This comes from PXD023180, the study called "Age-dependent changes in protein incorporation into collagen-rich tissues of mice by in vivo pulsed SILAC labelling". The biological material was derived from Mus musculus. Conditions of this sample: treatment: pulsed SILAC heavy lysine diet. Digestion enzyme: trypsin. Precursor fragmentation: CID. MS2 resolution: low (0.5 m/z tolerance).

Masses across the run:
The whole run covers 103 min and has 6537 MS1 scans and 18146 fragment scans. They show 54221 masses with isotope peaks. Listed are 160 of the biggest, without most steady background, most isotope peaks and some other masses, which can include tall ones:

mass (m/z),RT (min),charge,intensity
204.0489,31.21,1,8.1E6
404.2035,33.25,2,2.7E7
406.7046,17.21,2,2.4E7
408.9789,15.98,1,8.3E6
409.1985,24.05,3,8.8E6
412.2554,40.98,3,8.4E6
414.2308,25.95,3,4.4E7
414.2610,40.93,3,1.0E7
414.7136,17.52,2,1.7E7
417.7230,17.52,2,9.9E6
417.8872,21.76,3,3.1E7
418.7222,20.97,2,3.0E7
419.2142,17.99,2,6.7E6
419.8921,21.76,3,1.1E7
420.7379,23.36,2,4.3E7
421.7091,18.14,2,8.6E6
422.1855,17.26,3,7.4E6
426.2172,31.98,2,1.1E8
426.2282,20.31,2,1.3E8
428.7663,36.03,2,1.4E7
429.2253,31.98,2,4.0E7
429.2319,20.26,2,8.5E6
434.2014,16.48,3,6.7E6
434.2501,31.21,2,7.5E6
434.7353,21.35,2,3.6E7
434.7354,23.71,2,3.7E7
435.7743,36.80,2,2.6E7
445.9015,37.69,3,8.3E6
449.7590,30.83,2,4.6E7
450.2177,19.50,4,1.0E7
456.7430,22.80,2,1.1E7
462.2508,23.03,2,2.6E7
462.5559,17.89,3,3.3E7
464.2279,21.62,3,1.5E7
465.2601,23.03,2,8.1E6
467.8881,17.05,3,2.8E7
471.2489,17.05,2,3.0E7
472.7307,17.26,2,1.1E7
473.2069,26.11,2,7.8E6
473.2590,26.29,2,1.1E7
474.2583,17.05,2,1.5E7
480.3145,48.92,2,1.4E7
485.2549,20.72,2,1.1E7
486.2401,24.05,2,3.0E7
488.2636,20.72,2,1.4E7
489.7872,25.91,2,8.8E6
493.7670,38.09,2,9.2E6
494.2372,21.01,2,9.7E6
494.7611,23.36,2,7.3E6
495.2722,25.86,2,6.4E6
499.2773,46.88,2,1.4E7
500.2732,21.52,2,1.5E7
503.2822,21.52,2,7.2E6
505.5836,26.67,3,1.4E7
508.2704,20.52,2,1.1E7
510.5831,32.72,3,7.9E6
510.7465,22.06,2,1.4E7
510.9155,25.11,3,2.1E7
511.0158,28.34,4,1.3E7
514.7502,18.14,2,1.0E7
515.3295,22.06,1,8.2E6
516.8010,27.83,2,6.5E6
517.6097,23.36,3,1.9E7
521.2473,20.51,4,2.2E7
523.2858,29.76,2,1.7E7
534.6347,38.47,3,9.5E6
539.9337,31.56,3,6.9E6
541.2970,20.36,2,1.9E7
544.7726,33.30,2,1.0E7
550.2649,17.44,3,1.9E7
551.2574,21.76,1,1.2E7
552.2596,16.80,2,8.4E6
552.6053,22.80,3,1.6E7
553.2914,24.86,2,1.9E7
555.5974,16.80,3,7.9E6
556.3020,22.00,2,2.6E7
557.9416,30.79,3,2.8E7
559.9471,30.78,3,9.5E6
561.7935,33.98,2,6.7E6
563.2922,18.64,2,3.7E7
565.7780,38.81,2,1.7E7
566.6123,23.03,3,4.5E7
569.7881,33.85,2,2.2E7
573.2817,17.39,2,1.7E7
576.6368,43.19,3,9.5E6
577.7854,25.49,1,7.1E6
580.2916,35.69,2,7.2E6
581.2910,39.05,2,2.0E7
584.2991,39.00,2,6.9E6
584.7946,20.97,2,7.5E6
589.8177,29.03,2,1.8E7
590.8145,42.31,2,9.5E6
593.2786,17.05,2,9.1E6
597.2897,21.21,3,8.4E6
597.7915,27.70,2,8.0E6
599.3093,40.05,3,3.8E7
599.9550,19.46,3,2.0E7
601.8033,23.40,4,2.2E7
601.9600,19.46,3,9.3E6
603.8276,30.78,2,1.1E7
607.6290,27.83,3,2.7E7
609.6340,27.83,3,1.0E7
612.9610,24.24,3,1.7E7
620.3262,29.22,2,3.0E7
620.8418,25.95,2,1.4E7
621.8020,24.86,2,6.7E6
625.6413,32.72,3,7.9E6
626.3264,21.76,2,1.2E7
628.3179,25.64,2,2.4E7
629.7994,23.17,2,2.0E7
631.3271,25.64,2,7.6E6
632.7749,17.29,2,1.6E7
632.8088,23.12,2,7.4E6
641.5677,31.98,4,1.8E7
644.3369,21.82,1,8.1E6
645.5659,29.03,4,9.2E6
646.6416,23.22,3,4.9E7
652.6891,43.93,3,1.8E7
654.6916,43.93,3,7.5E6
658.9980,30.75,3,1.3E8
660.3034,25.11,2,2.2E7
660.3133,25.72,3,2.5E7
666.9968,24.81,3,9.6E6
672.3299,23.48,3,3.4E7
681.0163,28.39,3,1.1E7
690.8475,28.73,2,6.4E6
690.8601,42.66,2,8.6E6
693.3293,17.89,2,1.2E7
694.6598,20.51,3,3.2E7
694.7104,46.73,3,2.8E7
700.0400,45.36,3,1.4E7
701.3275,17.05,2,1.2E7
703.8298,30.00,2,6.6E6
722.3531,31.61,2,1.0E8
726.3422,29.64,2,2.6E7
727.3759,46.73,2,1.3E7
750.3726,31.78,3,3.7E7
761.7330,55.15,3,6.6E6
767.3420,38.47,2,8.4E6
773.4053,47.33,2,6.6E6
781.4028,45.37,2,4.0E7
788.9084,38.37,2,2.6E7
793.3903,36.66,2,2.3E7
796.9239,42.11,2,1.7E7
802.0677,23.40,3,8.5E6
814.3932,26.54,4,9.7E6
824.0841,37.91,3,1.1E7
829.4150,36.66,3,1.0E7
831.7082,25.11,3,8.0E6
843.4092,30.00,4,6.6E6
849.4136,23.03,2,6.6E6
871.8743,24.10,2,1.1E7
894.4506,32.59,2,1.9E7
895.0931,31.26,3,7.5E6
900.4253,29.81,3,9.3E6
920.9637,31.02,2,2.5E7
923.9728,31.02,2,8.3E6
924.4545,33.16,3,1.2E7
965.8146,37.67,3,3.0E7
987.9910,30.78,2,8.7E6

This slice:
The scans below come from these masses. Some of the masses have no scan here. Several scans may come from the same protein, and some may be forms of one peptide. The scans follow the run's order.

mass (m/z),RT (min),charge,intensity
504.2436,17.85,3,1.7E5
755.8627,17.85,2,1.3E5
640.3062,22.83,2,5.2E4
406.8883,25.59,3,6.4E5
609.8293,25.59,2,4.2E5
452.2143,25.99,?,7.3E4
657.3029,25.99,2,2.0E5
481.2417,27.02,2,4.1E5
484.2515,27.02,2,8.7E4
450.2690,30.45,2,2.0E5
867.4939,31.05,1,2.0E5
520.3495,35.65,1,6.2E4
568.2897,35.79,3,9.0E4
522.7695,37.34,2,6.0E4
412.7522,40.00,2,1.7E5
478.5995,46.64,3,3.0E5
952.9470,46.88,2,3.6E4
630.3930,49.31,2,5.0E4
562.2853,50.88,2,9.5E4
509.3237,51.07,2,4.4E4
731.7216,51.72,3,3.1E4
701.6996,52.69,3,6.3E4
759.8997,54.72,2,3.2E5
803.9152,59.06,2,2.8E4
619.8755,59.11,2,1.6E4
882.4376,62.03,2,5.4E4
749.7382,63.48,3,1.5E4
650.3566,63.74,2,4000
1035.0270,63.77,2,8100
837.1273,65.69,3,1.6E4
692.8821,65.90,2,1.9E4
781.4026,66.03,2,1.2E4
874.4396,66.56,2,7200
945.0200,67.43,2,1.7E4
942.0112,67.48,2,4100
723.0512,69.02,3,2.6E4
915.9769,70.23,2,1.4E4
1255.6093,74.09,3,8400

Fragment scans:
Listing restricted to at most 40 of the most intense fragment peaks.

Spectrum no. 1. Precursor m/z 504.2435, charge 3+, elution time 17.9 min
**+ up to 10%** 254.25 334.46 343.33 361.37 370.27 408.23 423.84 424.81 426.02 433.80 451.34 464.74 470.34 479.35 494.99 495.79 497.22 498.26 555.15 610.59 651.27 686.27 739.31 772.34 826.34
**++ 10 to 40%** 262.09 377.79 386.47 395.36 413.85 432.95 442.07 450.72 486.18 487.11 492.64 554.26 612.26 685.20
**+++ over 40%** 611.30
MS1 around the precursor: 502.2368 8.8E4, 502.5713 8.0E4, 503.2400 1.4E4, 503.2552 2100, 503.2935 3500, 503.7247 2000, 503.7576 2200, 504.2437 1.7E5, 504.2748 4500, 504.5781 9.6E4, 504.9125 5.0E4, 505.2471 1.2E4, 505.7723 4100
Candidate: ASSHSSQSQGGGSVTK(+6.02)
Confidence in the match: very likely, 90%
Close rivals: none
Source protein: Prelamin-A/C (Lmna, P48678)
Marked peaks:
  254.25 y2
  343.33 b7++
  370.27 y8++
  377.79 b8-H2O++
  386.47 b8++
  413.85 y9++
  450.72 b9++
  470.34 b5 or b10-H2O++
  479.35 b10++ or y5-H2O
  497.22 y5
  554.26 y6
  555.15 y6 isotope
  611.30 y7
  612.26 y7 isotope
  685.20 b7
  686.27 b7 isotope
  739.31 y8
  772.34 b8
  826.34 y9

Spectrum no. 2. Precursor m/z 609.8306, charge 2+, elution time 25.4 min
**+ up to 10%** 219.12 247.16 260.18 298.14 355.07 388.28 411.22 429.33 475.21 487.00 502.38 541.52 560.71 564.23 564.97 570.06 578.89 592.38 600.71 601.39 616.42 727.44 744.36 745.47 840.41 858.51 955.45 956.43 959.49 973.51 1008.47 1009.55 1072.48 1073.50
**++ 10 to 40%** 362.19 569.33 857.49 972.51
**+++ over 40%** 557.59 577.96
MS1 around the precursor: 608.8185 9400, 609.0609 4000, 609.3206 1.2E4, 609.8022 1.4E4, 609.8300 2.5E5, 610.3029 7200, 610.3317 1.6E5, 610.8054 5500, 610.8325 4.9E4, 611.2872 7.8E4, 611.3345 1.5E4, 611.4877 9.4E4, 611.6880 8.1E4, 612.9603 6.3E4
Candidate: M(+15.99)VDLQNNKIK
Confidence in the match: near certain, 99%
Close rivals: none
Source protein: Asporin (Aspn, Q99MQ4)
Marked peaks:
  219.12 a2
  247.16 b2
  260.18 y2
  362.19 b3
  388.28 y3
  429.33 y7++
  475.21 b4
  487.00 y8++
  502.38 y4
  616.42 y5
  727.44 y6-NH3
  744.36 y6
  745.47 y6 isotope
  840.41 y7-NH3
  857.49 y7
  858.51 y7 isotope
  955.45 y8-NH3
  956.43 y8-NH3 isotope
  959.49 b8
  972.51 y8
  973.51 y8 isotope
  1072.48 b9
  1073.50 b9 isotope

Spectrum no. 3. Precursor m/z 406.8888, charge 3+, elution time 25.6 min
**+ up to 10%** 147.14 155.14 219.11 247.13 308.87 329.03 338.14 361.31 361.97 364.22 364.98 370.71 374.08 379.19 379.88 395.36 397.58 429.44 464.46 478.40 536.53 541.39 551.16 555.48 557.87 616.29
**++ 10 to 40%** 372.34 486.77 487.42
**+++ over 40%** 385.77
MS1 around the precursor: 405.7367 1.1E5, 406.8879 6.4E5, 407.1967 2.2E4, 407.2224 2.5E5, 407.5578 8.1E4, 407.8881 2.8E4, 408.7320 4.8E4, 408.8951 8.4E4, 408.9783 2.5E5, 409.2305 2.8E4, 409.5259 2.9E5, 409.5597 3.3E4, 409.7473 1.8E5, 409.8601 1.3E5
Same neutral mass as scan 2, in a different charge state and at about the same time. Shared peaks include that scan's b2, b3, y7++ and y8++.
Candidate: M(+15.99)VDLQNNKIK
Confidence in the match: near certain, 99%
Close rivals: none
Source protein: Asporin (Aspn, Q99MQ4)
Marked peaks:
  219.11 a2
  247.13 b2
  308.87 y5++
  361.97 b3
  372.34 y6++
  429.44 y7++
  486.77 y8++

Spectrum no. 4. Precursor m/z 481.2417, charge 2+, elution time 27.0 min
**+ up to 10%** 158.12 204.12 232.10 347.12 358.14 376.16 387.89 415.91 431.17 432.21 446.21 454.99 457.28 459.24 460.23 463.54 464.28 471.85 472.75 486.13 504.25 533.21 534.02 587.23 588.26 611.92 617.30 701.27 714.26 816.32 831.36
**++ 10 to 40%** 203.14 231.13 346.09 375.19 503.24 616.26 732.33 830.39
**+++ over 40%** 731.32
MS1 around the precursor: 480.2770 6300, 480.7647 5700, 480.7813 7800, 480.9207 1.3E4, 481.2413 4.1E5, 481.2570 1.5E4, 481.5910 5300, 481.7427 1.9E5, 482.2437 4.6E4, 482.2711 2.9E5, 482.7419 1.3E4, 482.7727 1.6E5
Candidate: MVDLQNNK
Confidence in the match: near certain, 99%
Close rivals: none
Source protein: Asporin (Aspn, Q99MQ4)
Marked peaks:
  203.14 a2
  231.13 b2
  346.09 b3
  358.14 y3-NH3
  375.19 y3
  376.16 y3 isotope
  431.17 a4
  459.24 b4
  460.23 b4 isotope
  503.24 y4
  504.25 y4 isotope
  587.23 b5
  588.26 b5 isotope
  616.26 y5
  617.30 y5 isotope
  701.27 b6
  714.26 y6-NH3
  731.32 y6
  732.33 y6 isotope
  830.39 y7
  831.36 y7 isotope

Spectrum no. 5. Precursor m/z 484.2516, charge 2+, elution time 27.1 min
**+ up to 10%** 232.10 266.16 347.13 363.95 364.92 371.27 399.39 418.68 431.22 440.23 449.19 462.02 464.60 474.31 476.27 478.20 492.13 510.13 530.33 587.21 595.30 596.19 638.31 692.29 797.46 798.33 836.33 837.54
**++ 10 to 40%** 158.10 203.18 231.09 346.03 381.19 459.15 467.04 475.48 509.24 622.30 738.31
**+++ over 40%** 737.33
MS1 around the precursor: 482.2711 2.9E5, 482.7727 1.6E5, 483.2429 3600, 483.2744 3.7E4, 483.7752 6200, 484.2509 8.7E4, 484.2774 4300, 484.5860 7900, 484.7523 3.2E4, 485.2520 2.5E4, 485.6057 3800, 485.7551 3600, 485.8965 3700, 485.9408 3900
Compared with scan 4, this peptide measures about 6.02 Da heavier. Recurring here: that scan's b2, b3, b4 and b5. Moved by the same mass: that scan's y3 to 381.19, y4 to 509.24, y5 to 622.30, y6 to 737.33, y7 to 836.33.
Candidate: MVDLQNNK(+6.02)
Confidence in the match: near certain, 99%
Close rivals: none
Source protein: Asporin (Aspn, Q99MQ4)
Marked peaks:
  203.18 a2
  231.09 b2
  346.03 b3
  381.19 y3
  418.68 y7++
  431.22 a4
  459.15 b4
  475.48 precursor-H2O++
  492.13 y4-NH3
  509.24 y4
  510.13 y4 isotope
  587.21 b5
  622.30 y5
  737.33 y6
  738.31 y6 isotope
  798.33 b7-NH3
  836.33 y7

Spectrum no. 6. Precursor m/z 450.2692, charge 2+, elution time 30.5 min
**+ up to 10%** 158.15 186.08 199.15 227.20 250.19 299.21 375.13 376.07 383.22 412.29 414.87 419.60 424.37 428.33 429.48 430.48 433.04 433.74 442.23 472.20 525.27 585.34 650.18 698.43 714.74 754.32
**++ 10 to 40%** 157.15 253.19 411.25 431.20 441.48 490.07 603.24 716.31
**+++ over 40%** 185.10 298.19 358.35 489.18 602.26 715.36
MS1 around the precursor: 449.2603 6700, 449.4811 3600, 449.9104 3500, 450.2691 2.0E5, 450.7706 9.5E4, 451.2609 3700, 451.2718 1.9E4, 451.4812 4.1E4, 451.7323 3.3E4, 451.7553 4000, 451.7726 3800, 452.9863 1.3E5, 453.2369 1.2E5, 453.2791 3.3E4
Candidate: ALILNNNK
Confidence in the match: near certain, 99%
Close rivals: none
Source protein: Asporin (Aspn, Q99MQ4)
Marked peaks:
  157.15 a2
  185.10 b2
  298.19 b3
  358.35 y6++
  375.13 y3
  383.22 a4
  411.25 b4
  412.29 b4 isotope
  414.87 y7++
  441.48 precursor-H2O++
  472.20 y4-NH3
  489.18 y4
  490.07 y4 isotope
  525.27 b5
  585.34 y5-NH3
  602.26 y5
  603.24 y5 isotope
  698.43 y6-NH3
  715.36 y6
  716.31 y6 isotope

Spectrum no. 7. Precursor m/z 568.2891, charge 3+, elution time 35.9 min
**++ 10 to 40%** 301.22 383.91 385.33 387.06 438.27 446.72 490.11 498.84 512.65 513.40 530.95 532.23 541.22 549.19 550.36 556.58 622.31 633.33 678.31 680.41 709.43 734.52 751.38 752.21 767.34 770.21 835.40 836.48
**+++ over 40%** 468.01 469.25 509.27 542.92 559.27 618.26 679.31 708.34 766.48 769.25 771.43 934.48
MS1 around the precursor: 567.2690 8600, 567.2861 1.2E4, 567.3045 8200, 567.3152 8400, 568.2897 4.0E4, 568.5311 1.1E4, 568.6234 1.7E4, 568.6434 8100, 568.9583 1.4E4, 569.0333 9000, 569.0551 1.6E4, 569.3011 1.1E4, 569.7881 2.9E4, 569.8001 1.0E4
Candidate: SNM(+15.99)GHPEPASGLAALTK(+6.02)
Confidence in the match: very likely, 90%
Close rivals: SNMGHP(+15.99)EPASGLAALTK(+6.02) [long shot, 5%]
Source protein: Fatty acid synthase (Fasn, P19096)
Marked peaks, taking the likeliest candidate:
  383.91 y8++
  385.33 b7++
  438.27 y4
  468.01 y10++
  509.27 y5
  512.65 b10++
  532.23 y11++ or b11-H2O++
  541.22 b11++
  622.31 y6
  633.33 b13++
  678.31 y14++
  679.31 y7
  680.41 y7 isotope
  751.38 y15++
  766.48 y8
  767.34 y8 isotope
  769.25 b7
  934.48 y10

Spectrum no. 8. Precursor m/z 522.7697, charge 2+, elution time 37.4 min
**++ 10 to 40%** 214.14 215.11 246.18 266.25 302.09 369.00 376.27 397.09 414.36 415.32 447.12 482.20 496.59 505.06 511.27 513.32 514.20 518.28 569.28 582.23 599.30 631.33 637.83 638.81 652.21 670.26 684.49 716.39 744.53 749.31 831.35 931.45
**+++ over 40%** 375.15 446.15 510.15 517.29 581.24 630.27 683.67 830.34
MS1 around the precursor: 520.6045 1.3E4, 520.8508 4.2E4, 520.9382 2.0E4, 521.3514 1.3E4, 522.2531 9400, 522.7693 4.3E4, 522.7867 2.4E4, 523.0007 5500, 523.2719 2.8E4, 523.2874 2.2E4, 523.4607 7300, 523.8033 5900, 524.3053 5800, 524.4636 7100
Candidate: EGDLLAAQ(+0.98)AR
Confidence in the match: near certain, 99%
Close rivals: none
Source protein: Prelamin-A/C (Lmna, P48678)
Marked peaks:
  246.18 y2
  302.09 b3
  375.15 y3
  376.27 y3 isotope
  397.09 b4-H2O
  446.15 y4
  447.12 y4 isotope
  514.20 precursor-H2O++
  517.29 y5
  518.28 y5 isotope
  581.24 b6-H2O
  582.23 b6-H2O isotope
  599.30 b6
  630.27 y6
  631.33 y6 isotope
  652.21 b7-H2O
  670.26 b7

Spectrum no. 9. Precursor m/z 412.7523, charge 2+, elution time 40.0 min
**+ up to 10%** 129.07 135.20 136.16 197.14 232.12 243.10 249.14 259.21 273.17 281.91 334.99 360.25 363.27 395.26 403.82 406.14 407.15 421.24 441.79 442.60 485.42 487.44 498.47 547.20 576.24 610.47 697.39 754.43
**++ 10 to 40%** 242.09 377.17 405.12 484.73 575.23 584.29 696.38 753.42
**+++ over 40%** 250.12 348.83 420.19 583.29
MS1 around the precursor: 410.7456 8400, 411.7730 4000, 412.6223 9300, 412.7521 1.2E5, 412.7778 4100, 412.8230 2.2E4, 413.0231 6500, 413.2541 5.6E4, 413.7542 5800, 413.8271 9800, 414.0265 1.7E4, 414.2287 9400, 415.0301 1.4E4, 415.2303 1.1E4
Candidate: AGLYGLPK(+6.02)
Confidence in the match: near certain, 99%
Close rivals: none
Source protein: Fatty acid synthase (Fasn, P19096)
Marked peaks:
  129.07 b2
  232.12 y2-H2O
  242.09 b3
  250.12 y2
  348.83 y6++
  363.27 y3
  377.17 y7++ or a4
  403.82 precursor-H2O++
  405.12 b4
  406.14 b4 isotope
  420.19 y4
  421.24 y4 isotope
  575.23 b6
  576.24 b6 isotope
  583.29 y5
  584.29 y5 isotope
  696.38 y6
  697.39 y6 isotope
  753.42 y7
  754.43 y7 isotope

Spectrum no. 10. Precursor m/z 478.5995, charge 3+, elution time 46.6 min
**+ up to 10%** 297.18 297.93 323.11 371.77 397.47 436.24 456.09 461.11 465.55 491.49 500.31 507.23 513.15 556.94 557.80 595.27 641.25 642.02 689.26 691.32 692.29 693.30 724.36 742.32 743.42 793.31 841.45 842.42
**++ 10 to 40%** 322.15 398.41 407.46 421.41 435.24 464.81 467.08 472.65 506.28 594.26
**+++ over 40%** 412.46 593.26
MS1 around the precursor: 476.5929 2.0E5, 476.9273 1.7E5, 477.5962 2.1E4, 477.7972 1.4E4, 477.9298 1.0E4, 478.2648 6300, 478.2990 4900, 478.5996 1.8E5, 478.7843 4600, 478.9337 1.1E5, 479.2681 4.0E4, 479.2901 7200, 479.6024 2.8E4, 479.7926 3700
Candidate: (+43.01)-SVLRDEKGALFR
Confidence in the match: long shot, 30%
Close rivals: none
Source protein: Acyl-coenzyme A thioesterase 1 (Acot1, O55137) (or a close relative), if the peptide is right
Marked peaks:
  322.15 y2
  435.24 y3
  464.81 b8++
  472.65 precursor-H2O+++
  491.49 b9-H2O++
  500.31 b9++
  506.28 y4
  507.23 y4 isotope
  556.94 b10++
  691.32 y6

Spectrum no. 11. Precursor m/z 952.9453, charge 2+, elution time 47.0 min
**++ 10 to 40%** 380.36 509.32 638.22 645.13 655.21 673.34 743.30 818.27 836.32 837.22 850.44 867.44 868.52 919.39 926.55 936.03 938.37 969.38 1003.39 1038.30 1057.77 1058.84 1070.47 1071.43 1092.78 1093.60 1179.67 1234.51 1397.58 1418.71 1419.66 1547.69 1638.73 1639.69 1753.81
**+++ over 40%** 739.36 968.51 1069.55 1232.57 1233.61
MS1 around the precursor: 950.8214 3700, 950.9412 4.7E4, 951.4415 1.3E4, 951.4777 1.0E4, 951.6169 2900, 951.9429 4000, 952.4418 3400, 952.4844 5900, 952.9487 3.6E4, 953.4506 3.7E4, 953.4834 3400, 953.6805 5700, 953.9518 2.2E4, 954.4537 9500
Candidate: EVEEWYTTQTEELNK(+6.02)
Confidence in the match: near certain, 99%
Close rivals: none
Source protein: Keratin, type I cuticular Ha3-I (Krt33a, Q8K0Y2) (or a close relative)
Marked peaks:
  380.36 y3
  509.32 y4
  638.22 y5
  655.21 b5-H2O
  673.34 b5
  739.36 y6
  818.27 b6-H2O
  836.32 b6
  850.44 y7-NH3
  867.44 y7
  868.52 y7 isotope
  919.39 b7-H2O
  968.51 y8
  969.38 y8 isotope
  1038.30 b8
  1069.55 y9
  1070.47 y9 isotope
  1232.57 y10
  1233.61 y10 isotope
  1418.71 y11
  1419.66 y11 isotope
  1547.69 y12
  1638.73 b13
  1639.69 b13 isotope

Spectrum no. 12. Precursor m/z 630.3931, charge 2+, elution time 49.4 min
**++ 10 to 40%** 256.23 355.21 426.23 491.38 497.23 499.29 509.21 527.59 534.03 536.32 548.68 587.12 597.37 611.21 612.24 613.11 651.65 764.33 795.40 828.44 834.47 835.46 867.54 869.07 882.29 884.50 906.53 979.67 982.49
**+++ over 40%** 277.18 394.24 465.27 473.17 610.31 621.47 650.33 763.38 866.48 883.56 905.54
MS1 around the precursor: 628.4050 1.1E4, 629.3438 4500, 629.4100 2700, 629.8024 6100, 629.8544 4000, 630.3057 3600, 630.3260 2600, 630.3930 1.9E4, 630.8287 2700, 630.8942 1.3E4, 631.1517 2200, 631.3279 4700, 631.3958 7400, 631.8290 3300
Candidate: LAAVAAINAAIQK(+6.02)
Confidence in the match: near certain, 99%
Close rivals: none
Source protein: Ras GTPase-activating-like protein IQGAP1 (Iqgap1, Q9JKF1)
Marked peaks:
  256.23 b3
  355.21 b4
  394.24 y3
  426.23 b5
  465.27 y4
  497.23 b6
  536.32 y5
  610.31 b7
  611.21 b7 isotope
  621.47 precursor-H2O++
  650.33 y6
  763.38 y7
  764.33 y7 isotope
  795.40 b9
  834.47 y8
  835.46 y8 isotope
  866.48 b10
  867.54 b10 isotope
  905.54 y9
  906.53 y9 isotope
  979.67 b11

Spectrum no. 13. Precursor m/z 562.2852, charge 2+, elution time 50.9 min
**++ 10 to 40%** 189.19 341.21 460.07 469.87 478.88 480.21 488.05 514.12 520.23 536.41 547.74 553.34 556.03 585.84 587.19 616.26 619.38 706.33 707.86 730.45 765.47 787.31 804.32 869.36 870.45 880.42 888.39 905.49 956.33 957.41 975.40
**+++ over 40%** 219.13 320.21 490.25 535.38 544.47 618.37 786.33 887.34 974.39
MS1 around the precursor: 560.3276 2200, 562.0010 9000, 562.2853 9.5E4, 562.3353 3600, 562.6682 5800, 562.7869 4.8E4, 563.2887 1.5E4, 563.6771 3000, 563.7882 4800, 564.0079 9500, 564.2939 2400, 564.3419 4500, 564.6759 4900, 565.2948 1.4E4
Candidate: ENDFKGLTSL
Confidence in the match: near certain, 99%
Close rivals: none
Source protein: Asporin (Aspn, Q99MQ4)
Marked peaks:
  219.13 y2
  320.21 y3
  341.21 b3-H2O
  490.25 y5
  553.34 precursor-H2O++
  616.26 b5-H2O
  618.37 y6
  619.38 y6 isotope
  765.47 y7
  786.33 b7-H2O
  804.32 b7
  880.42 y8
  887.34 b8-H2O
  888.39 b8-H2O isotope
  905.49 b8
  974.39 b9-H2O

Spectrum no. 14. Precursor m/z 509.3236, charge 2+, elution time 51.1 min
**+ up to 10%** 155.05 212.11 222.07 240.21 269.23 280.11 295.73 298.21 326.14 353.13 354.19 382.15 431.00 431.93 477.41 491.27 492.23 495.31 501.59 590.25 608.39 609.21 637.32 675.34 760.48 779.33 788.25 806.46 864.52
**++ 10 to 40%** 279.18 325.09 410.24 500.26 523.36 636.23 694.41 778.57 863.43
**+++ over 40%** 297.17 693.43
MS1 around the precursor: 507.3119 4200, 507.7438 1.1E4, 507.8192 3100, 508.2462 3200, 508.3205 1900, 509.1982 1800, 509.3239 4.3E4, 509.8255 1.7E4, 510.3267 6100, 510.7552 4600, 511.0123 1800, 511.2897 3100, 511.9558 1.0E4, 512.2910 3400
Candidate: GPGIGLLGISK(+6.02)
Confidence in the match: near certain, 99%
Close rivals: none
Source protein: Acyl-coenzyme A thioesterase 1 (Acot1, O55137) (or a close relative)
Marked peaks:
  155.05 b2
  212.11 b3
  222.07 y2-H2O
  240.21 y2
  297.17 a4
  325.09 b4
  353.13 y3
  354.19 a5
  382.15 b5
  410.24 y4
  495.31 b6
  500.26 precursor-H2O++
  523.36 y5
  590.25 b7-H2O
  608.39 b7
  609.21 b7 isotope
  636.23 y6
  637.32 y6 isotope
  675.34 y7-H2O
  693.43 y7
  694.41 y7 isotope
  760.48 b9-H2O
  778.57 b9
  806.46 y8
  863.43 y9

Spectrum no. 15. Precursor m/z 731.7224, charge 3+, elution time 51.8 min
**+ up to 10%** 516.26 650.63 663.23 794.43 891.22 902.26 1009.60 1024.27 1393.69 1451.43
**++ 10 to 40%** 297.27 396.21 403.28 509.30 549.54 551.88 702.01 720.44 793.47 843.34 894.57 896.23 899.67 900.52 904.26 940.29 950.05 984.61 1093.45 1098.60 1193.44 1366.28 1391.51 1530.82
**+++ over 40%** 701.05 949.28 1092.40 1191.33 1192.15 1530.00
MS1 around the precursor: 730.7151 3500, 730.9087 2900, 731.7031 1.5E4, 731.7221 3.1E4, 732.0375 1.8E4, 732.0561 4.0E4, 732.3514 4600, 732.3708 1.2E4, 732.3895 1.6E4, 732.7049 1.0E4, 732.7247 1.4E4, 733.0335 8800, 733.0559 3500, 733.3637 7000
Candidate: LLEASHAFEVSDTGNLIVSGK(+6.02)
Confidence in the match: very likely, 90%
Close rivals: none
Source protein: Fatty acid synthase (Fasn, P19096)
Marked peaks:
  297.27 y3
  396.21 y4
  509.30 y5
  549.54 b10++
  650.63 b12++ or y19-H2O+++
  663.23 y13++
  701.05 b13++
  720.44 b14-H2O++
  793.47 y8
  794.43 y8 isotope
  843.34 b16++
  894.57 y9
  899.67 b17++
  940.29 b18-H2O++
  949.28 b18++
  1009.60 y10

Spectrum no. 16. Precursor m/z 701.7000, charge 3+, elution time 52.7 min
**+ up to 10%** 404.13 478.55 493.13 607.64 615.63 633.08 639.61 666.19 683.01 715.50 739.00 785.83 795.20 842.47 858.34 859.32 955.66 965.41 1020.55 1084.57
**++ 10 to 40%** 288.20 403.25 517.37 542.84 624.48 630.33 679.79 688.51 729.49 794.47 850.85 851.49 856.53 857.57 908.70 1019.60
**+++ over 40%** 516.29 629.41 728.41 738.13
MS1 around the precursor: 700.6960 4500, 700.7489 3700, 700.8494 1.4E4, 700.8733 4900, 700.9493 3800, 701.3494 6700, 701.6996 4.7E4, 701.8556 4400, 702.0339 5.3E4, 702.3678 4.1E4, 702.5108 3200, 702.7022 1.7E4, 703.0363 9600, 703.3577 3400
Candidate: ADLERQNQEYQVLLDIR
Confidence in the match: near certain, 99%
Close rivals: none
Source protein: Keratin, type I cuticular Ha3-I (Krt33a, Q8K0Y2) (or a close relative)
Marked peaks:
  288.20 y2
  403.25 y3
  404.13 y3 isotope
  478.55 b8++
  516.29 y4
  517.37 y4 isotope
  542.84 b9++
  624.48 b10++
  629.41 y5
  630.33 y5 isotope
  679.79 b11-NH3++ or b11-H2O++
  688.51 b11++
  728.41 y6
  738.13 b12++
  785.83 b13-H2O++ or b13-NH3++
  794.47 b13++
  850.85 b14++
  856.53 y7
  857.57 y7 isotope
  908.70 b15++
  955.66 b8
  965.41 b16++
  1019.60 y8
  1020.55 y8 isotope
  1084.57 b9

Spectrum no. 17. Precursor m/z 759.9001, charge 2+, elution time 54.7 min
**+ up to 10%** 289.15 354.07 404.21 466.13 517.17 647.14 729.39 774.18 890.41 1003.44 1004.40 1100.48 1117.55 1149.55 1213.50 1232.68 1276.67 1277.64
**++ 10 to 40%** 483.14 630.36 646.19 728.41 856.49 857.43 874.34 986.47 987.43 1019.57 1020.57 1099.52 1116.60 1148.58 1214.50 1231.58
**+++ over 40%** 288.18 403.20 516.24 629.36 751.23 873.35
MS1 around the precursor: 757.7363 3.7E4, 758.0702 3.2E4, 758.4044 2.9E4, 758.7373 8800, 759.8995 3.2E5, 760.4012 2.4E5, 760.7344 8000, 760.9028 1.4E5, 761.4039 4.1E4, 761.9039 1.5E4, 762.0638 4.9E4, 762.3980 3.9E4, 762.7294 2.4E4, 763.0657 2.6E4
Against scan 16, this peptide measures about 584.29 Da lighter. The peaks in common include that scan's y2, y3, y4, y5, y6, y7 and y8.
Candidate: QNQEYQVLLDIR
Confidence in the match: near certain, 99%
Close rivals: none
Source protein: Keratin, type I cuticular Ha3-I (Krt33a, Q8K0Y2) (or a close relative)
Marked peaks:
  288.18 y2
  354.07 b3-NH3
  403.20 y3
  404.21 y3 isotope
  483.14 b4-NH3
  516.24 y4
  517.17 y4 isotope
  629.36 y5
  630.36 y5 isotope
  646.19 b5-NH3
  647.14 b5-NH3 isotope
  728.41 y6
  729.39 y6 isotope
  751.23 precursor-H2O++
  774.18 b6-NH3
  856.49 y7
  857.43 y7 isotope
  873.35 b7-NH3
  874.34 b7-NH3 isotope
  890.41 b7
  986.47 b8-NH3
  987.43 b8-NH3 isotope
  1003.44 b8
  1004.40 b8 isotope
  1019.57 y8
  1020.57 y8 isotope
  1099.52 b9-NH3
  1100.48 b9-NH3 isotope
  1116.60 b9
  1117.55 b9 isotope
  1148.58 y9
  1149.55 y9 isotope
  1213.50 b10-H2O
  1214.50 b10-NH3
  1231.58 b10
  1232.68 b10 isotope
  1276.67 y10
  1277.64 y10 isotope

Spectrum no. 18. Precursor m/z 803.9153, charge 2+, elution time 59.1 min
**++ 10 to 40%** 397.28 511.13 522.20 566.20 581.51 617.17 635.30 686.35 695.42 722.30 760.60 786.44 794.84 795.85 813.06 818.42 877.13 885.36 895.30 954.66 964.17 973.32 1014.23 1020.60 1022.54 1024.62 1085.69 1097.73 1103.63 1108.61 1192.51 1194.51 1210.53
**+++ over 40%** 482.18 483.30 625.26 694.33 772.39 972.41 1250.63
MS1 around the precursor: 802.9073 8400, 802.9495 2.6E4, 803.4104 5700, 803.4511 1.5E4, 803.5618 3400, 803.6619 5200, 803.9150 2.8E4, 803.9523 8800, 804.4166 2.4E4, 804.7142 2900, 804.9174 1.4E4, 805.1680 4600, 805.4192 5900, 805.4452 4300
Candidate: SLYSAISLFNNPM(+15.99)K(+6.02)
Confidence in the match: likely, 70%
Close rivals: SLYSAISLFNNP(+15.99)MK(+6.02) [long shot, 30%]
Source protein: Asporin (Aspn, Q99MQ4)
Marked peaks, taking the likeliest candidate:
  397.28 y3
  511.13 y4
  522.20 b5
  625.26 y5
  635.30 b6
  722.30 b7
  760.60 y13++
  772.39 y6
  794.84 precursor-H2O++
  885.36 y7
  972.41 y8
  973.32 y8 isotope
  1192.51 b11-H2O
  1210.53 b11

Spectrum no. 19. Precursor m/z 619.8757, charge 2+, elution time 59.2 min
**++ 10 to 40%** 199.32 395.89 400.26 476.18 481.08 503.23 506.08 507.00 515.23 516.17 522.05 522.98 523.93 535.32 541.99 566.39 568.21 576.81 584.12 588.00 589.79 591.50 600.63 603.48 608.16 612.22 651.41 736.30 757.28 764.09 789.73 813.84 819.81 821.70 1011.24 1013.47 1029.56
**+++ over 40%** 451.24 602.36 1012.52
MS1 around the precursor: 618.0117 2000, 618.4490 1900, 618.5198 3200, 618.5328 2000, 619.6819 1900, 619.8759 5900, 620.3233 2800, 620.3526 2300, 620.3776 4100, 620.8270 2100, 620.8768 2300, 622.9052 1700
Candidate: ILFEITAGALGK(+6.02)
Confidence in the match: toss-up, 60%
Close rivals: none
Source protein: Charged multivesicular body protein 3 (Chmp3, Q9CQ10), if the peptide is right
Marked peaks:
  451.24 y5
  503.23 b4
  507.00 y10++
  736.30 y8
  1012.52 y10
  1013.47 y10 isotope
  1029.56 b10

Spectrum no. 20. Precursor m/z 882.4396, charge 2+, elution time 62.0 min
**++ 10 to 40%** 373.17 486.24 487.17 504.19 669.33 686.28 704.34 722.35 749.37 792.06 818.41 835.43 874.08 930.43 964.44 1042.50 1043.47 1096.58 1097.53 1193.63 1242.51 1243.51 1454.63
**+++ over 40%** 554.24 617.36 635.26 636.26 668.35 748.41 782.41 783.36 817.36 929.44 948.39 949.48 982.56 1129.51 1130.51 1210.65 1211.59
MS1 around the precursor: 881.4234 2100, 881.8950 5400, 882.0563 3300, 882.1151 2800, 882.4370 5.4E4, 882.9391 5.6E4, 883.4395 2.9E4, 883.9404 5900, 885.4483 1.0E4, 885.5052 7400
Candidate: SLYSAISLFNNPM(+15.99)KY
Confidence in the match: toss-up, 55%
Close rivals: SLYSAISLFNNP(+15.99)MKY [toss-up, 40%]
Source protein: Asporin (Aspn, Q99MQ4)
Marked peaks, taking the likeliest candidate:
  504.19 b5-H2O
  554.24 y4
  617.36 b6-H2O
  635.26 b6
  636.26 b6 isotope
  668.35 y5
  669.33 y5 isotope
  704.34 b7-H2O
  722.35 b7
  782.41 y6
  792.06 b14++
  835.43 b8
  929.44 y7
  930.43 y7 isotope
  964.44 b9-H2O
  982.56 b9
  1042.50 y8
  1043.47 y8 isotope
  1096.58 b10
  1097.53 b10 isotope
  1129.51 y9
  1130.51 y9 isotope
  1193.63 b11-NH3
  1210.65 b11
  1211.59 b11 isotope
  1242.51 y10
  1243.51 y10 isotope
  1454.63 b13

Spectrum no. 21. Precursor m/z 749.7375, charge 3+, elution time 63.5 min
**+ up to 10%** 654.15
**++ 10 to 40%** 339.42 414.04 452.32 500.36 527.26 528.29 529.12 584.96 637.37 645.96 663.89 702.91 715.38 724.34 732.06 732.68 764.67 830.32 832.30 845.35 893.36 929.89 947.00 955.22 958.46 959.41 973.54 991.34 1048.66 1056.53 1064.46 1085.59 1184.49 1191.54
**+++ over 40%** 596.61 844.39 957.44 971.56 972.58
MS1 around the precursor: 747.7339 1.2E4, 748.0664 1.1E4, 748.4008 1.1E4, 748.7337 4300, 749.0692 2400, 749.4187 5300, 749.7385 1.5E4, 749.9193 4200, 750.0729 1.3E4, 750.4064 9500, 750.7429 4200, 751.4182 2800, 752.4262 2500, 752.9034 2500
Candidate: GFGDLK(+6.02)TPAGLQVLNDYLADK(+6.02)
Confidence in the match: very likely, 85%
Close rivals: none
Source protein: Elongation factor 1-beta (Eef1b, O70251)
Marked peaks:
  452.32 y4
  596.61 b12++
  645.96 b13++
  844.39 y7
  845.35 y7 isotope
  893.36 b9
  955.22 b18++
  957.44 y8
  958.46 y8 isotope
  1056.53 y9
  1184.49 y10
  1191.54 b12

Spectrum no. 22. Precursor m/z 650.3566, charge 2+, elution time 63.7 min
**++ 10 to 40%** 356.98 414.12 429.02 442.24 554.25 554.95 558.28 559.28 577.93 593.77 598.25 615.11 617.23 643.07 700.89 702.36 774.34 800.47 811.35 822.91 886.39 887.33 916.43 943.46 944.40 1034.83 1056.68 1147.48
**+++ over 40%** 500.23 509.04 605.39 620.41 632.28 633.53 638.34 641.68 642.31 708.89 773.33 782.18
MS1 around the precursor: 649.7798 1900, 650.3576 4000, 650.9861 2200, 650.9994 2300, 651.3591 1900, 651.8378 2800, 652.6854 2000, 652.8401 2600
Candidate: GGELGLAMASFLK(+6.02)
Confidence in the match: near certain, 99%
Close rivals: none
Source protein: Acyl-coenzyme A thioesterase 1 (Acot1, O55137) (or a close relative)
Marked peaks:
  356.98 b4
  414.12 b5
  500.23 y4
  554.25 y5-NH3
  593.77 y11++
  598.25 b7
  642.31 precursor-NH3++
  702.36 y6
  773.33 y7
  774.34 y7 isotope
  800.47 b9
  886.39 y8
  887.33 b10
  943.46 y9
  1056.68 y10
  1147.48 b12

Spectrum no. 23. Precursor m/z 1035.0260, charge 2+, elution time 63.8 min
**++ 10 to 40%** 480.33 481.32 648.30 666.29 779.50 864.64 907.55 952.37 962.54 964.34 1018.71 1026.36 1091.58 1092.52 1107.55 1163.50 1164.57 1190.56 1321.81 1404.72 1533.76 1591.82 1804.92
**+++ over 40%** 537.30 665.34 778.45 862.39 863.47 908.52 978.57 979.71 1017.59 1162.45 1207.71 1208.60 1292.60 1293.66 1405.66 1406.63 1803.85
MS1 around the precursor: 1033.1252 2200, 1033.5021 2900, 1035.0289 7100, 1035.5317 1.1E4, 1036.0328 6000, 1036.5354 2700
Candidate: DVYEELLTQAEIQGNVNK(+6.02)
Confidence in the match: very likely, 90%
Close rivals: none
Source protein: Ras GTPase-activating-like protein IQGAP1 (Iqgap1, Q9JKF1)
Marked peaks:
  480.33 y4
  537.30 y5
  648.30 y6-NH3
  665.34 y6
  666.29 y6 isotope
  778.45 y7
  779.50 y7 isotope
  862.39 b7
  907.55 y8
  978.57 y9
  1091.58 b9
  1162.45 b10
  1163.50 b10 isotope
  1190.56 y11-NH3
  1207.71 y11
  1404.72 b12

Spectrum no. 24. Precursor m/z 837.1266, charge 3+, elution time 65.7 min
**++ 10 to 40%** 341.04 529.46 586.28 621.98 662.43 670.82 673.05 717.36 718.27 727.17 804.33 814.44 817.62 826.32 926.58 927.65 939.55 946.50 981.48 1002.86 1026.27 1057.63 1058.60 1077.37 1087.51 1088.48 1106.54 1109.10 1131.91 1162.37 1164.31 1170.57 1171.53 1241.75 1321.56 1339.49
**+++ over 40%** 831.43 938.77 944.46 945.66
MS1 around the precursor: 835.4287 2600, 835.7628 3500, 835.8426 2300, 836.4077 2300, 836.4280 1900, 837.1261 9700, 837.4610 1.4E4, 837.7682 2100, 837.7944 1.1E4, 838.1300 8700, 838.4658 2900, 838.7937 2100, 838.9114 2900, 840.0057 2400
Candidate: ENDFKGLTSLYALILNNNKLTK
Confidence in the match: very likely, 90%
Close rivals: none
Source protein: Asporin (Aspn, Q99MQ4)
Marked peaks:
  341.04 b3-H2O
  529.46 y9++
  586.28 y5-NH3 or y10++
  670.82 b12++
  717.36 y6
  727.17 b13++
  804.33 b7
  814.44 y7-NH3
  831.43 y7
  938.77 y17++
  944.46 y8
  945.66 y8 isotope
  1002.86 y18++
  1057.63 y9
  1058.60 y9 isotope
  1087.51 b10-H2O
  1088.48 b10-NH3
  1131.91 b20++
  1170.57 y10
  1171.53 y10 isotope
  1241.75 y11
  1321.56 b12-H2O
  1339.49 b12

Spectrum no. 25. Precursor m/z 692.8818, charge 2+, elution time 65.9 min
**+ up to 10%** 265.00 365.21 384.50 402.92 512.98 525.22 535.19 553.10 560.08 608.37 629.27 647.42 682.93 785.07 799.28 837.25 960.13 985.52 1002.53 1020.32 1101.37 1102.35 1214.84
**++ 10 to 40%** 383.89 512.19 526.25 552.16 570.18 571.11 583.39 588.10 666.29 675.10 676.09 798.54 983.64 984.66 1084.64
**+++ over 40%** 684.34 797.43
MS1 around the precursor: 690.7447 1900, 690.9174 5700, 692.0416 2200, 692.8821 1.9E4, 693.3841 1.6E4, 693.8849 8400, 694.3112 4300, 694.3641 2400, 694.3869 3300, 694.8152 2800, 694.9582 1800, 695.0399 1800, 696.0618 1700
Candidate: EGNTWLTAFVLK(+6.02)
Confidence in the match: near certain, 99%
Close rivals: none
Source protein: Murinoglobulin-1 (Mug1, P28665) (or a close relative)
Marked peaks:
  365.21 y3
  383.89 b4-H2O
  512.19 y4
  560.08 a5
  570.18 b5-H2O
  583.39 y5
  588.10 b5
  666.29 y6-H2O
  684.34 y6
  797.43 y7
  798.54 y7 isotope
  983.64 y8
  984.66 y8 isotope
  1002.53 b9-H2O
  1020.32 b9
  1084.64 y9
  1101.37 b10-H2O
  1102.35 b10-NH3

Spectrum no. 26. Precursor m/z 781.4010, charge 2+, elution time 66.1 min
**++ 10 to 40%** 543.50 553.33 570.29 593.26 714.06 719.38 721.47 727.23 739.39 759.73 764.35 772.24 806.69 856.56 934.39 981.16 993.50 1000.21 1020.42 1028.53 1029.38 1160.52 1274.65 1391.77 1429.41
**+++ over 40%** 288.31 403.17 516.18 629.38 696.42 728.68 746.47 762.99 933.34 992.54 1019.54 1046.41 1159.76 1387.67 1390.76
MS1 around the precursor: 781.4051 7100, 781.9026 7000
Against scan 17, this peptide measures about 43.00 Da heavier. The peaks in common include scan 17's y2, y3, y4, y5, y6, y7 and y8. Shifted by that mass: that scan's b7 to 933.34, b8 to 1046.41, b9 to 1159.76, b10 to 1274.65.
Candidate: (+43.01)-QNQEYQVLLDIR
Confidence in the match: very likely, 90%
Close rivals: none
Source protein: Keratin, type I cuticular Ha3-I (Krt33a, Q8K0Y2) (or a close relative)
Marked peaks:
  288.31 y2
  403.17 y3
  516.18 y4
  629.38 y5
  728.68 y6
  772.24 precursor-H2O++
  856.56 y7
  933.34 b7
  934.39 b7 isotope
  1019.54 y8
  1020.42 y8 isotope
  1028.53 b8-H2O
  1029.38 b8-NH3
  1046.41 b8
  1159.76 b9
  1274.65 b10
  1387.67 b11
  1390.76 y11
  1391.77 y11 isotope

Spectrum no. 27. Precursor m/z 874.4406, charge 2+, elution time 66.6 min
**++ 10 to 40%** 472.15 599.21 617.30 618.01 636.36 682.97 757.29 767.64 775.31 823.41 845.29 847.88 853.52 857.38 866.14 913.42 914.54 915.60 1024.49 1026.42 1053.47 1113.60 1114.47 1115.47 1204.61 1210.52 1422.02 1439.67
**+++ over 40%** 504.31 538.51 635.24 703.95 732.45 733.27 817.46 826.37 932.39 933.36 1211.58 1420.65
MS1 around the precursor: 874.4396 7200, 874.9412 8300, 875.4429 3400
Candidate: SLYSAISLFNNPMKY
Confidence in the match: very likely, 85%
Close rivals: none
Source protein: Asporin (Aspn, Q99MQ4)
Marked peaks:
  504.31 b5-H2O
  538.51 y4
  617.30 b6-H2O
  635.24 b6
  636.36 b6 isotope
  817.46 b8-H2O
  913.42 y7
  1026.42 y8
  1113.60 y9
  1210.52 b11
  1420.65 b13-H2O

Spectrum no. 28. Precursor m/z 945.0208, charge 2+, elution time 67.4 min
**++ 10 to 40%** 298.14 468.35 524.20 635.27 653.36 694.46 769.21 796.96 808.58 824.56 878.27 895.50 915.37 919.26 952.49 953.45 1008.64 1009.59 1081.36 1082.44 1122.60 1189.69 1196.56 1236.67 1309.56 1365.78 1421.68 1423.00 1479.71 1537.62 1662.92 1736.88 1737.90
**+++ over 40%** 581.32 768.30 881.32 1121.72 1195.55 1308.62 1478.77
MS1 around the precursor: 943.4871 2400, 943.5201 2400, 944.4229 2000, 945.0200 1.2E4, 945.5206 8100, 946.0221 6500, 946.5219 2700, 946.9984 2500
Candidate: ILAIGLINEALDEGDAQK(+6.02)
Confidence in the match: near certain, 99%
Close rivals: none
Source protein: Ras GTPase-activating-like protein IQGAP1 (Iqgap1, Q9JKF1)
Marked peaks:
  298.14 b3
  468.35 b5
  524.20 y5
  581.32 b6
  635.27 y6-H2O
  653.36 y6
  694.46 b7
  768.30 y7
  769.21 y7 isotope
  808.58 b8
  881.32 y8
  952.49 y9
  953.45 y9 isotope
  1008.64 b10
  1009.59 b10 isotope
  1081.36 y10
  1082.44 y10 isotope
  1121.72 b11
  1122.60 b11 isotope
  1195.55 y11
  1196.56 y11 isotope
  1236.67 b12
  1308.62 y12
  1309.56 y12 isotope
  1365.78 b13
  1421.68 y13
  1478.77 y14
  1479.71 y14 isotope
  1662.92 y16
  1736.88 b17
  1737.90 b17 isotope

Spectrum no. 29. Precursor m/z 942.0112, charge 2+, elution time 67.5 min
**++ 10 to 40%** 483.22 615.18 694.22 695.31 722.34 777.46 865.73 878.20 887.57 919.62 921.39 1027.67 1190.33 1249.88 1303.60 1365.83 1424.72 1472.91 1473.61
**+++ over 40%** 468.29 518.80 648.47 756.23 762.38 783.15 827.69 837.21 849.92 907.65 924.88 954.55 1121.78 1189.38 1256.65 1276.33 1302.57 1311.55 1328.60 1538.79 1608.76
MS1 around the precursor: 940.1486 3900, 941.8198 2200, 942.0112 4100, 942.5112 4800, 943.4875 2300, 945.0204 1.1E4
Relative to scan 28, the neutral mass is about 6.02 Da lighter. Shared peaks include that scan's b5, b7, b11 and b13. Shifted by that mass: that scan's y7 to 762.38, y11 to 1189.38, y12 to 1302.57, y14 to 1472.91.
Candidate: ILAIGLINEALDEGDAQK
Confidence in the match: very likely, 90%
Close rivals: none
Source protein: Ras GTPase-activating-like protein IQGAP1 (Iqgap1, Q9JKF1)
Marked peaks:
  468.29 b5
  694.22 b7
  762.38 y7
  1121.78 b11
  1189.38 y11
  1190.33 y11 isotope
  1302.57 y12
  1303.60 y12 isotope
  1365.83 b13
  1472.91 y14
  1608.76 b16

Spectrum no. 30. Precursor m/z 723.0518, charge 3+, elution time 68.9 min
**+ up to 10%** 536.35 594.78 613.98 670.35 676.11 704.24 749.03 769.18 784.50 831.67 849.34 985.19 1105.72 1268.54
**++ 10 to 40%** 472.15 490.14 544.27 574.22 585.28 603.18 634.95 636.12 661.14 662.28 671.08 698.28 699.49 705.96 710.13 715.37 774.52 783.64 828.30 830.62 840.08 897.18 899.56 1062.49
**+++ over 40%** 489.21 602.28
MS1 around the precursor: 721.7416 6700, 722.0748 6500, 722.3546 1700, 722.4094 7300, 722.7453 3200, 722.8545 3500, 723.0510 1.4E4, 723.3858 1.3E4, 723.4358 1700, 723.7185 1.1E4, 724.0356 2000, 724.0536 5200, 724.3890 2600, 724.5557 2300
Relative to scan 24, the neutral mass is about 342.22 Da lighter. Recurring here: that scan's b12++. Moved by the same mass: that scan's y7 to 489.21 (y4 here), y8 to 602.28 (y5 here), y9 to 715.37 (y6 here), y11 to 899.56 (y8 here).
Candidate: ENDFKGLTSLYALILNNNK
Confidence in the match: very likely, 90%
Close rivals: none
Source protein: Asporin (Aspn, Q99MQ4)
Marked peaks:
  472.15 y4-NH3
  489.21 y4
  490.14 y4 isotope
  544.27 b10-H2O++
  585.28 y5-NH3
  602.28 y5
  603.18 y5 isotope
  634.95 b11++
  670.35 b12++
  715.37 y6
  774.52 b14-H2O++
  783.64 b14++
  840.08 b15++
  897.18 b16++
  899.56 y8
  1062.49 y9
  1268.54 b11

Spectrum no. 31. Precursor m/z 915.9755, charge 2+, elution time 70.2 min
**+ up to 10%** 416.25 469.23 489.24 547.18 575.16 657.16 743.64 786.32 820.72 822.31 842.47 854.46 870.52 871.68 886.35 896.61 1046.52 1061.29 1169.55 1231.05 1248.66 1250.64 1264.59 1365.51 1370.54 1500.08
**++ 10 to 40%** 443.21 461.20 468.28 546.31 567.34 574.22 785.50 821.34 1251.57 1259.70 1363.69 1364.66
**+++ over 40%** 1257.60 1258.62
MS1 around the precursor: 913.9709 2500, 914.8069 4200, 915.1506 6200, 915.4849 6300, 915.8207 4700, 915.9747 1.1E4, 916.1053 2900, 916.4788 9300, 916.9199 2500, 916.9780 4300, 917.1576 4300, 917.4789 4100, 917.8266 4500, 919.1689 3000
Candidate: FALEIPVEFSMVPM(+15.99)AK(+6.02)
Confidence in the match: likely, 65%
Close rivals: FALEIPVEFSMVP(+15.99)MAK(+6.02) [long shot, 35%]
Source protein: Murinoglobulin-1 (Mug1, P28665)
Marked peaks, taking the likeliest candidate:
  443.21 b4-H2O
  461.20 b4
  468.28 y4
  469.23 y4 isotope
  546.31 a5
  567.34 y5
  574.22 b5
  575.16 b5 isotope
  785.50 y7
  786.32 y7 isotope
  842.47 y15++
  1046.52 b9
  1257.60 y11
  1258.62 y11 isotope
  1264.59 b11
  1363.69 b12
  1364.66 b12 isotope

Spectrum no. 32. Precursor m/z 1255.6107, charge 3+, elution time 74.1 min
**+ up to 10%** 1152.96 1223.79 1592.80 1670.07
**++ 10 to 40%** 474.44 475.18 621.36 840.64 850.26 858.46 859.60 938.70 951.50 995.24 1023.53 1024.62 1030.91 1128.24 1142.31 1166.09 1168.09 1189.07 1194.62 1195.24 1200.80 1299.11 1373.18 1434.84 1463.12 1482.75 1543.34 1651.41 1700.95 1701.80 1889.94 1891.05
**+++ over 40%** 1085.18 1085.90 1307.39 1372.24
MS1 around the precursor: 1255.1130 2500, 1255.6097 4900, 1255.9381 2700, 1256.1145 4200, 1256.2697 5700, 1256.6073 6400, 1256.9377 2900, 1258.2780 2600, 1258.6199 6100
Candidate: DTFKGMNALHVLEM(+15.99)SANPLENNGIEPGAFEGVTVF
Confidence in the match: long shot, 30%
Close rivals: DTFKGM(+15.99)NALHVLEMSANPLENNGIEPGAFEGVTVF [long shot, 15%]; DTFKGMNALHVLEMSANP(+15.99)LENNGIEPGAFEGVTVF [long shot, 5%]
Source protein: Asporin (Aspn, Q99MQ4), if the peptide is right
Marked peaks, taking the likeliest candidate:
  475.18 b4-NH3
  938.70 b17++
  1023.53 y10
  1024.62 y10 isotope
  1200.80 b34+++
  1307.39 b24++
  1543.34 y29++
  1889.94 y18
  1891.05 y18 isotope

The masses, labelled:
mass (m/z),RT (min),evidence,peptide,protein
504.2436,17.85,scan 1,ASSHSSQSQGGGSVTK(+6.02),Lmna
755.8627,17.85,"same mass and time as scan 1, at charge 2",ASSHSSQSQGGGSVTK(+6.02),Lmna
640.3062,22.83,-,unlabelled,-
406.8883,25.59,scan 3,M(+15.99)VDLQNNKIK,Aspn
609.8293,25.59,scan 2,M(+15.99)VDLQNNKIK,Aspn
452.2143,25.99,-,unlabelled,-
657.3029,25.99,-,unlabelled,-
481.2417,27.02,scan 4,MVDLQNNK,Aspn
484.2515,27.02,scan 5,MVDLQNNK(+6.02),Aspn
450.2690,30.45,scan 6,ALILNNNK,Aspn
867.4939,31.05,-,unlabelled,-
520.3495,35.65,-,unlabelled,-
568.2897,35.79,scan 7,SNM(+15.99)GHPEPASGLAALTK(+6.02) (site uncertain),Fasn
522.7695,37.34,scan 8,EGDLLAAQ(+0.98)AR,Lmna
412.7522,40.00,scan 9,AGLYGLPK(+6.02),Fasn
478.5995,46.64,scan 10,(+43.01)-SVLRDEKGALFR (only a guess),"Acot1 (or a close relative), if the peptide is right"
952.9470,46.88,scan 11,EVEEWYTTQTEELNK(+6.02),Krt33a (or a close relative)
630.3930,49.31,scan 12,LAAVAAINAAIQK(+6.02),Iqgap1
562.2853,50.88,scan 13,ENDFKGLTSL,Aspn
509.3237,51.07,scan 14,GPGIGLLGISK(+6.02),Acot1 (or a close relative)
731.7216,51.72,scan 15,LLEASHAFEVSDTGNLIVSGK(+6.02),Fasn
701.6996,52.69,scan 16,ADLERQNQEYQVLLDIR,Krt33a (or a close relative)
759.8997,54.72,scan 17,QNQEYQVLLDIR,Krt33a (or a close relative)
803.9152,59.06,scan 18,SLYSAISLFNNPM(+15.99)K(+6.02) (site uncertain),Aspn
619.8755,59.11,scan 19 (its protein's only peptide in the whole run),ILFEITAGALGK(+6.02) (uncertain),"Chmp3, if the peptide is right (rests on one peptide)"
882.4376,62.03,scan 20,SLYSAISLFNNPM(+15.99)KY (site uncertain),Aspn
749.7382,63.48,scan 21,GFGDLK(+6.02)TPAGLQVLNDYLADK(+6.02),Eef1b
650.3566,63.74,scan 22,GGELGLAMASFLK(+6.02),Acot1 (or a close relative)
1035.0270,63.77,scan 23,DVYEELLTQAEIQGNVNK(+6.02),Iqgap1
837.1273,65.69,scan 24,ENDFKGLTSLYALILNNNKLTK,Aspn
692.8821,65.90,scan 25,EGNTWLTAFVLK(+6.02),Mug1 (or a close relative)
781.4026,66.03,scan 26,(+43.01)-QNQEYQVLLDIR,Krt33a (or a close relative)
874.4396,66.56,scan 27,SLYSAISLFNNPMKY,Aspn
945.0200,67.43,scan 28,ILAIGLINEALDEGDAQK(+6.02),Iqgap1
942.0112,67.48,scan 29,ILAIGLINEALDEGDAQK,Iqgap1
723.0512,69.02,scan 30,ENDFKGLTSLYALILNNNK,Aspn
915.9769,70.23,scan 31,FALEIPVEFSMVPM(+15.99)AK(+6.02) (site uncertain),Mug1
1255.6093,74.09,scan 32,DTFKGMNALHVLEM(+15.99)SANPLENNGIEPGAFEGVTVF (only a guess),"Aspn, if the peptide is right"

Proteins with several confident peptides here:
- Scans 1 and 8: 2 peptides of Prelamin-A/C (Lmna, P48678). These scans cover residues 124-133 and 402-417 of its 665 residues.
- Scans 2, 3, 4, 5, 6, 13, 18, 20, 24, 27 and 30: 8 peptides of Asporin (Aspn, Q99MQ4). These scans cover residues 99-108, 112-133 and 335-349 of its 373 residues. Scan 32 may belong here too.
- Scans 7, 9 and 15: 3 peptides of Fatty acid synthase (Fasn, P19096). These scans cover residues 42-49, 327-343 and 937-957 of its 2504 residues.
- Scans 11, 16, 17 and 26: 3 peptides of Keratin, type I cuticular Ha3-I (Krt33a, Q8K0Y2). These scans cover residues 242-256 and 330-346 of its 404 residues.
- Scans 12, 23, 28 and 29: 3 peptides of Ras GTPase-activating-like protein IQGAP1 (Iqgap1, Q9JKF1). These scans cover residues 285-302, 389-401 and 539-556 of its 1657 residues.
- Scans 14 and 22: 2 peptides of Acyl-coenzyme A thioesterase 1 (Acot1, O55137). These scans cover residues 223-246 of its 419 residues. Each could also come from a close relative. Scan 10 may belong here too.
- Scans 25 and 31: 2 peptides of Murinoglobulin-1 (Mug1, P28665). These scans cover residues 516-531 and 1038-1049 of its 1476 residues. 1 of the peptides could also come from a close relative.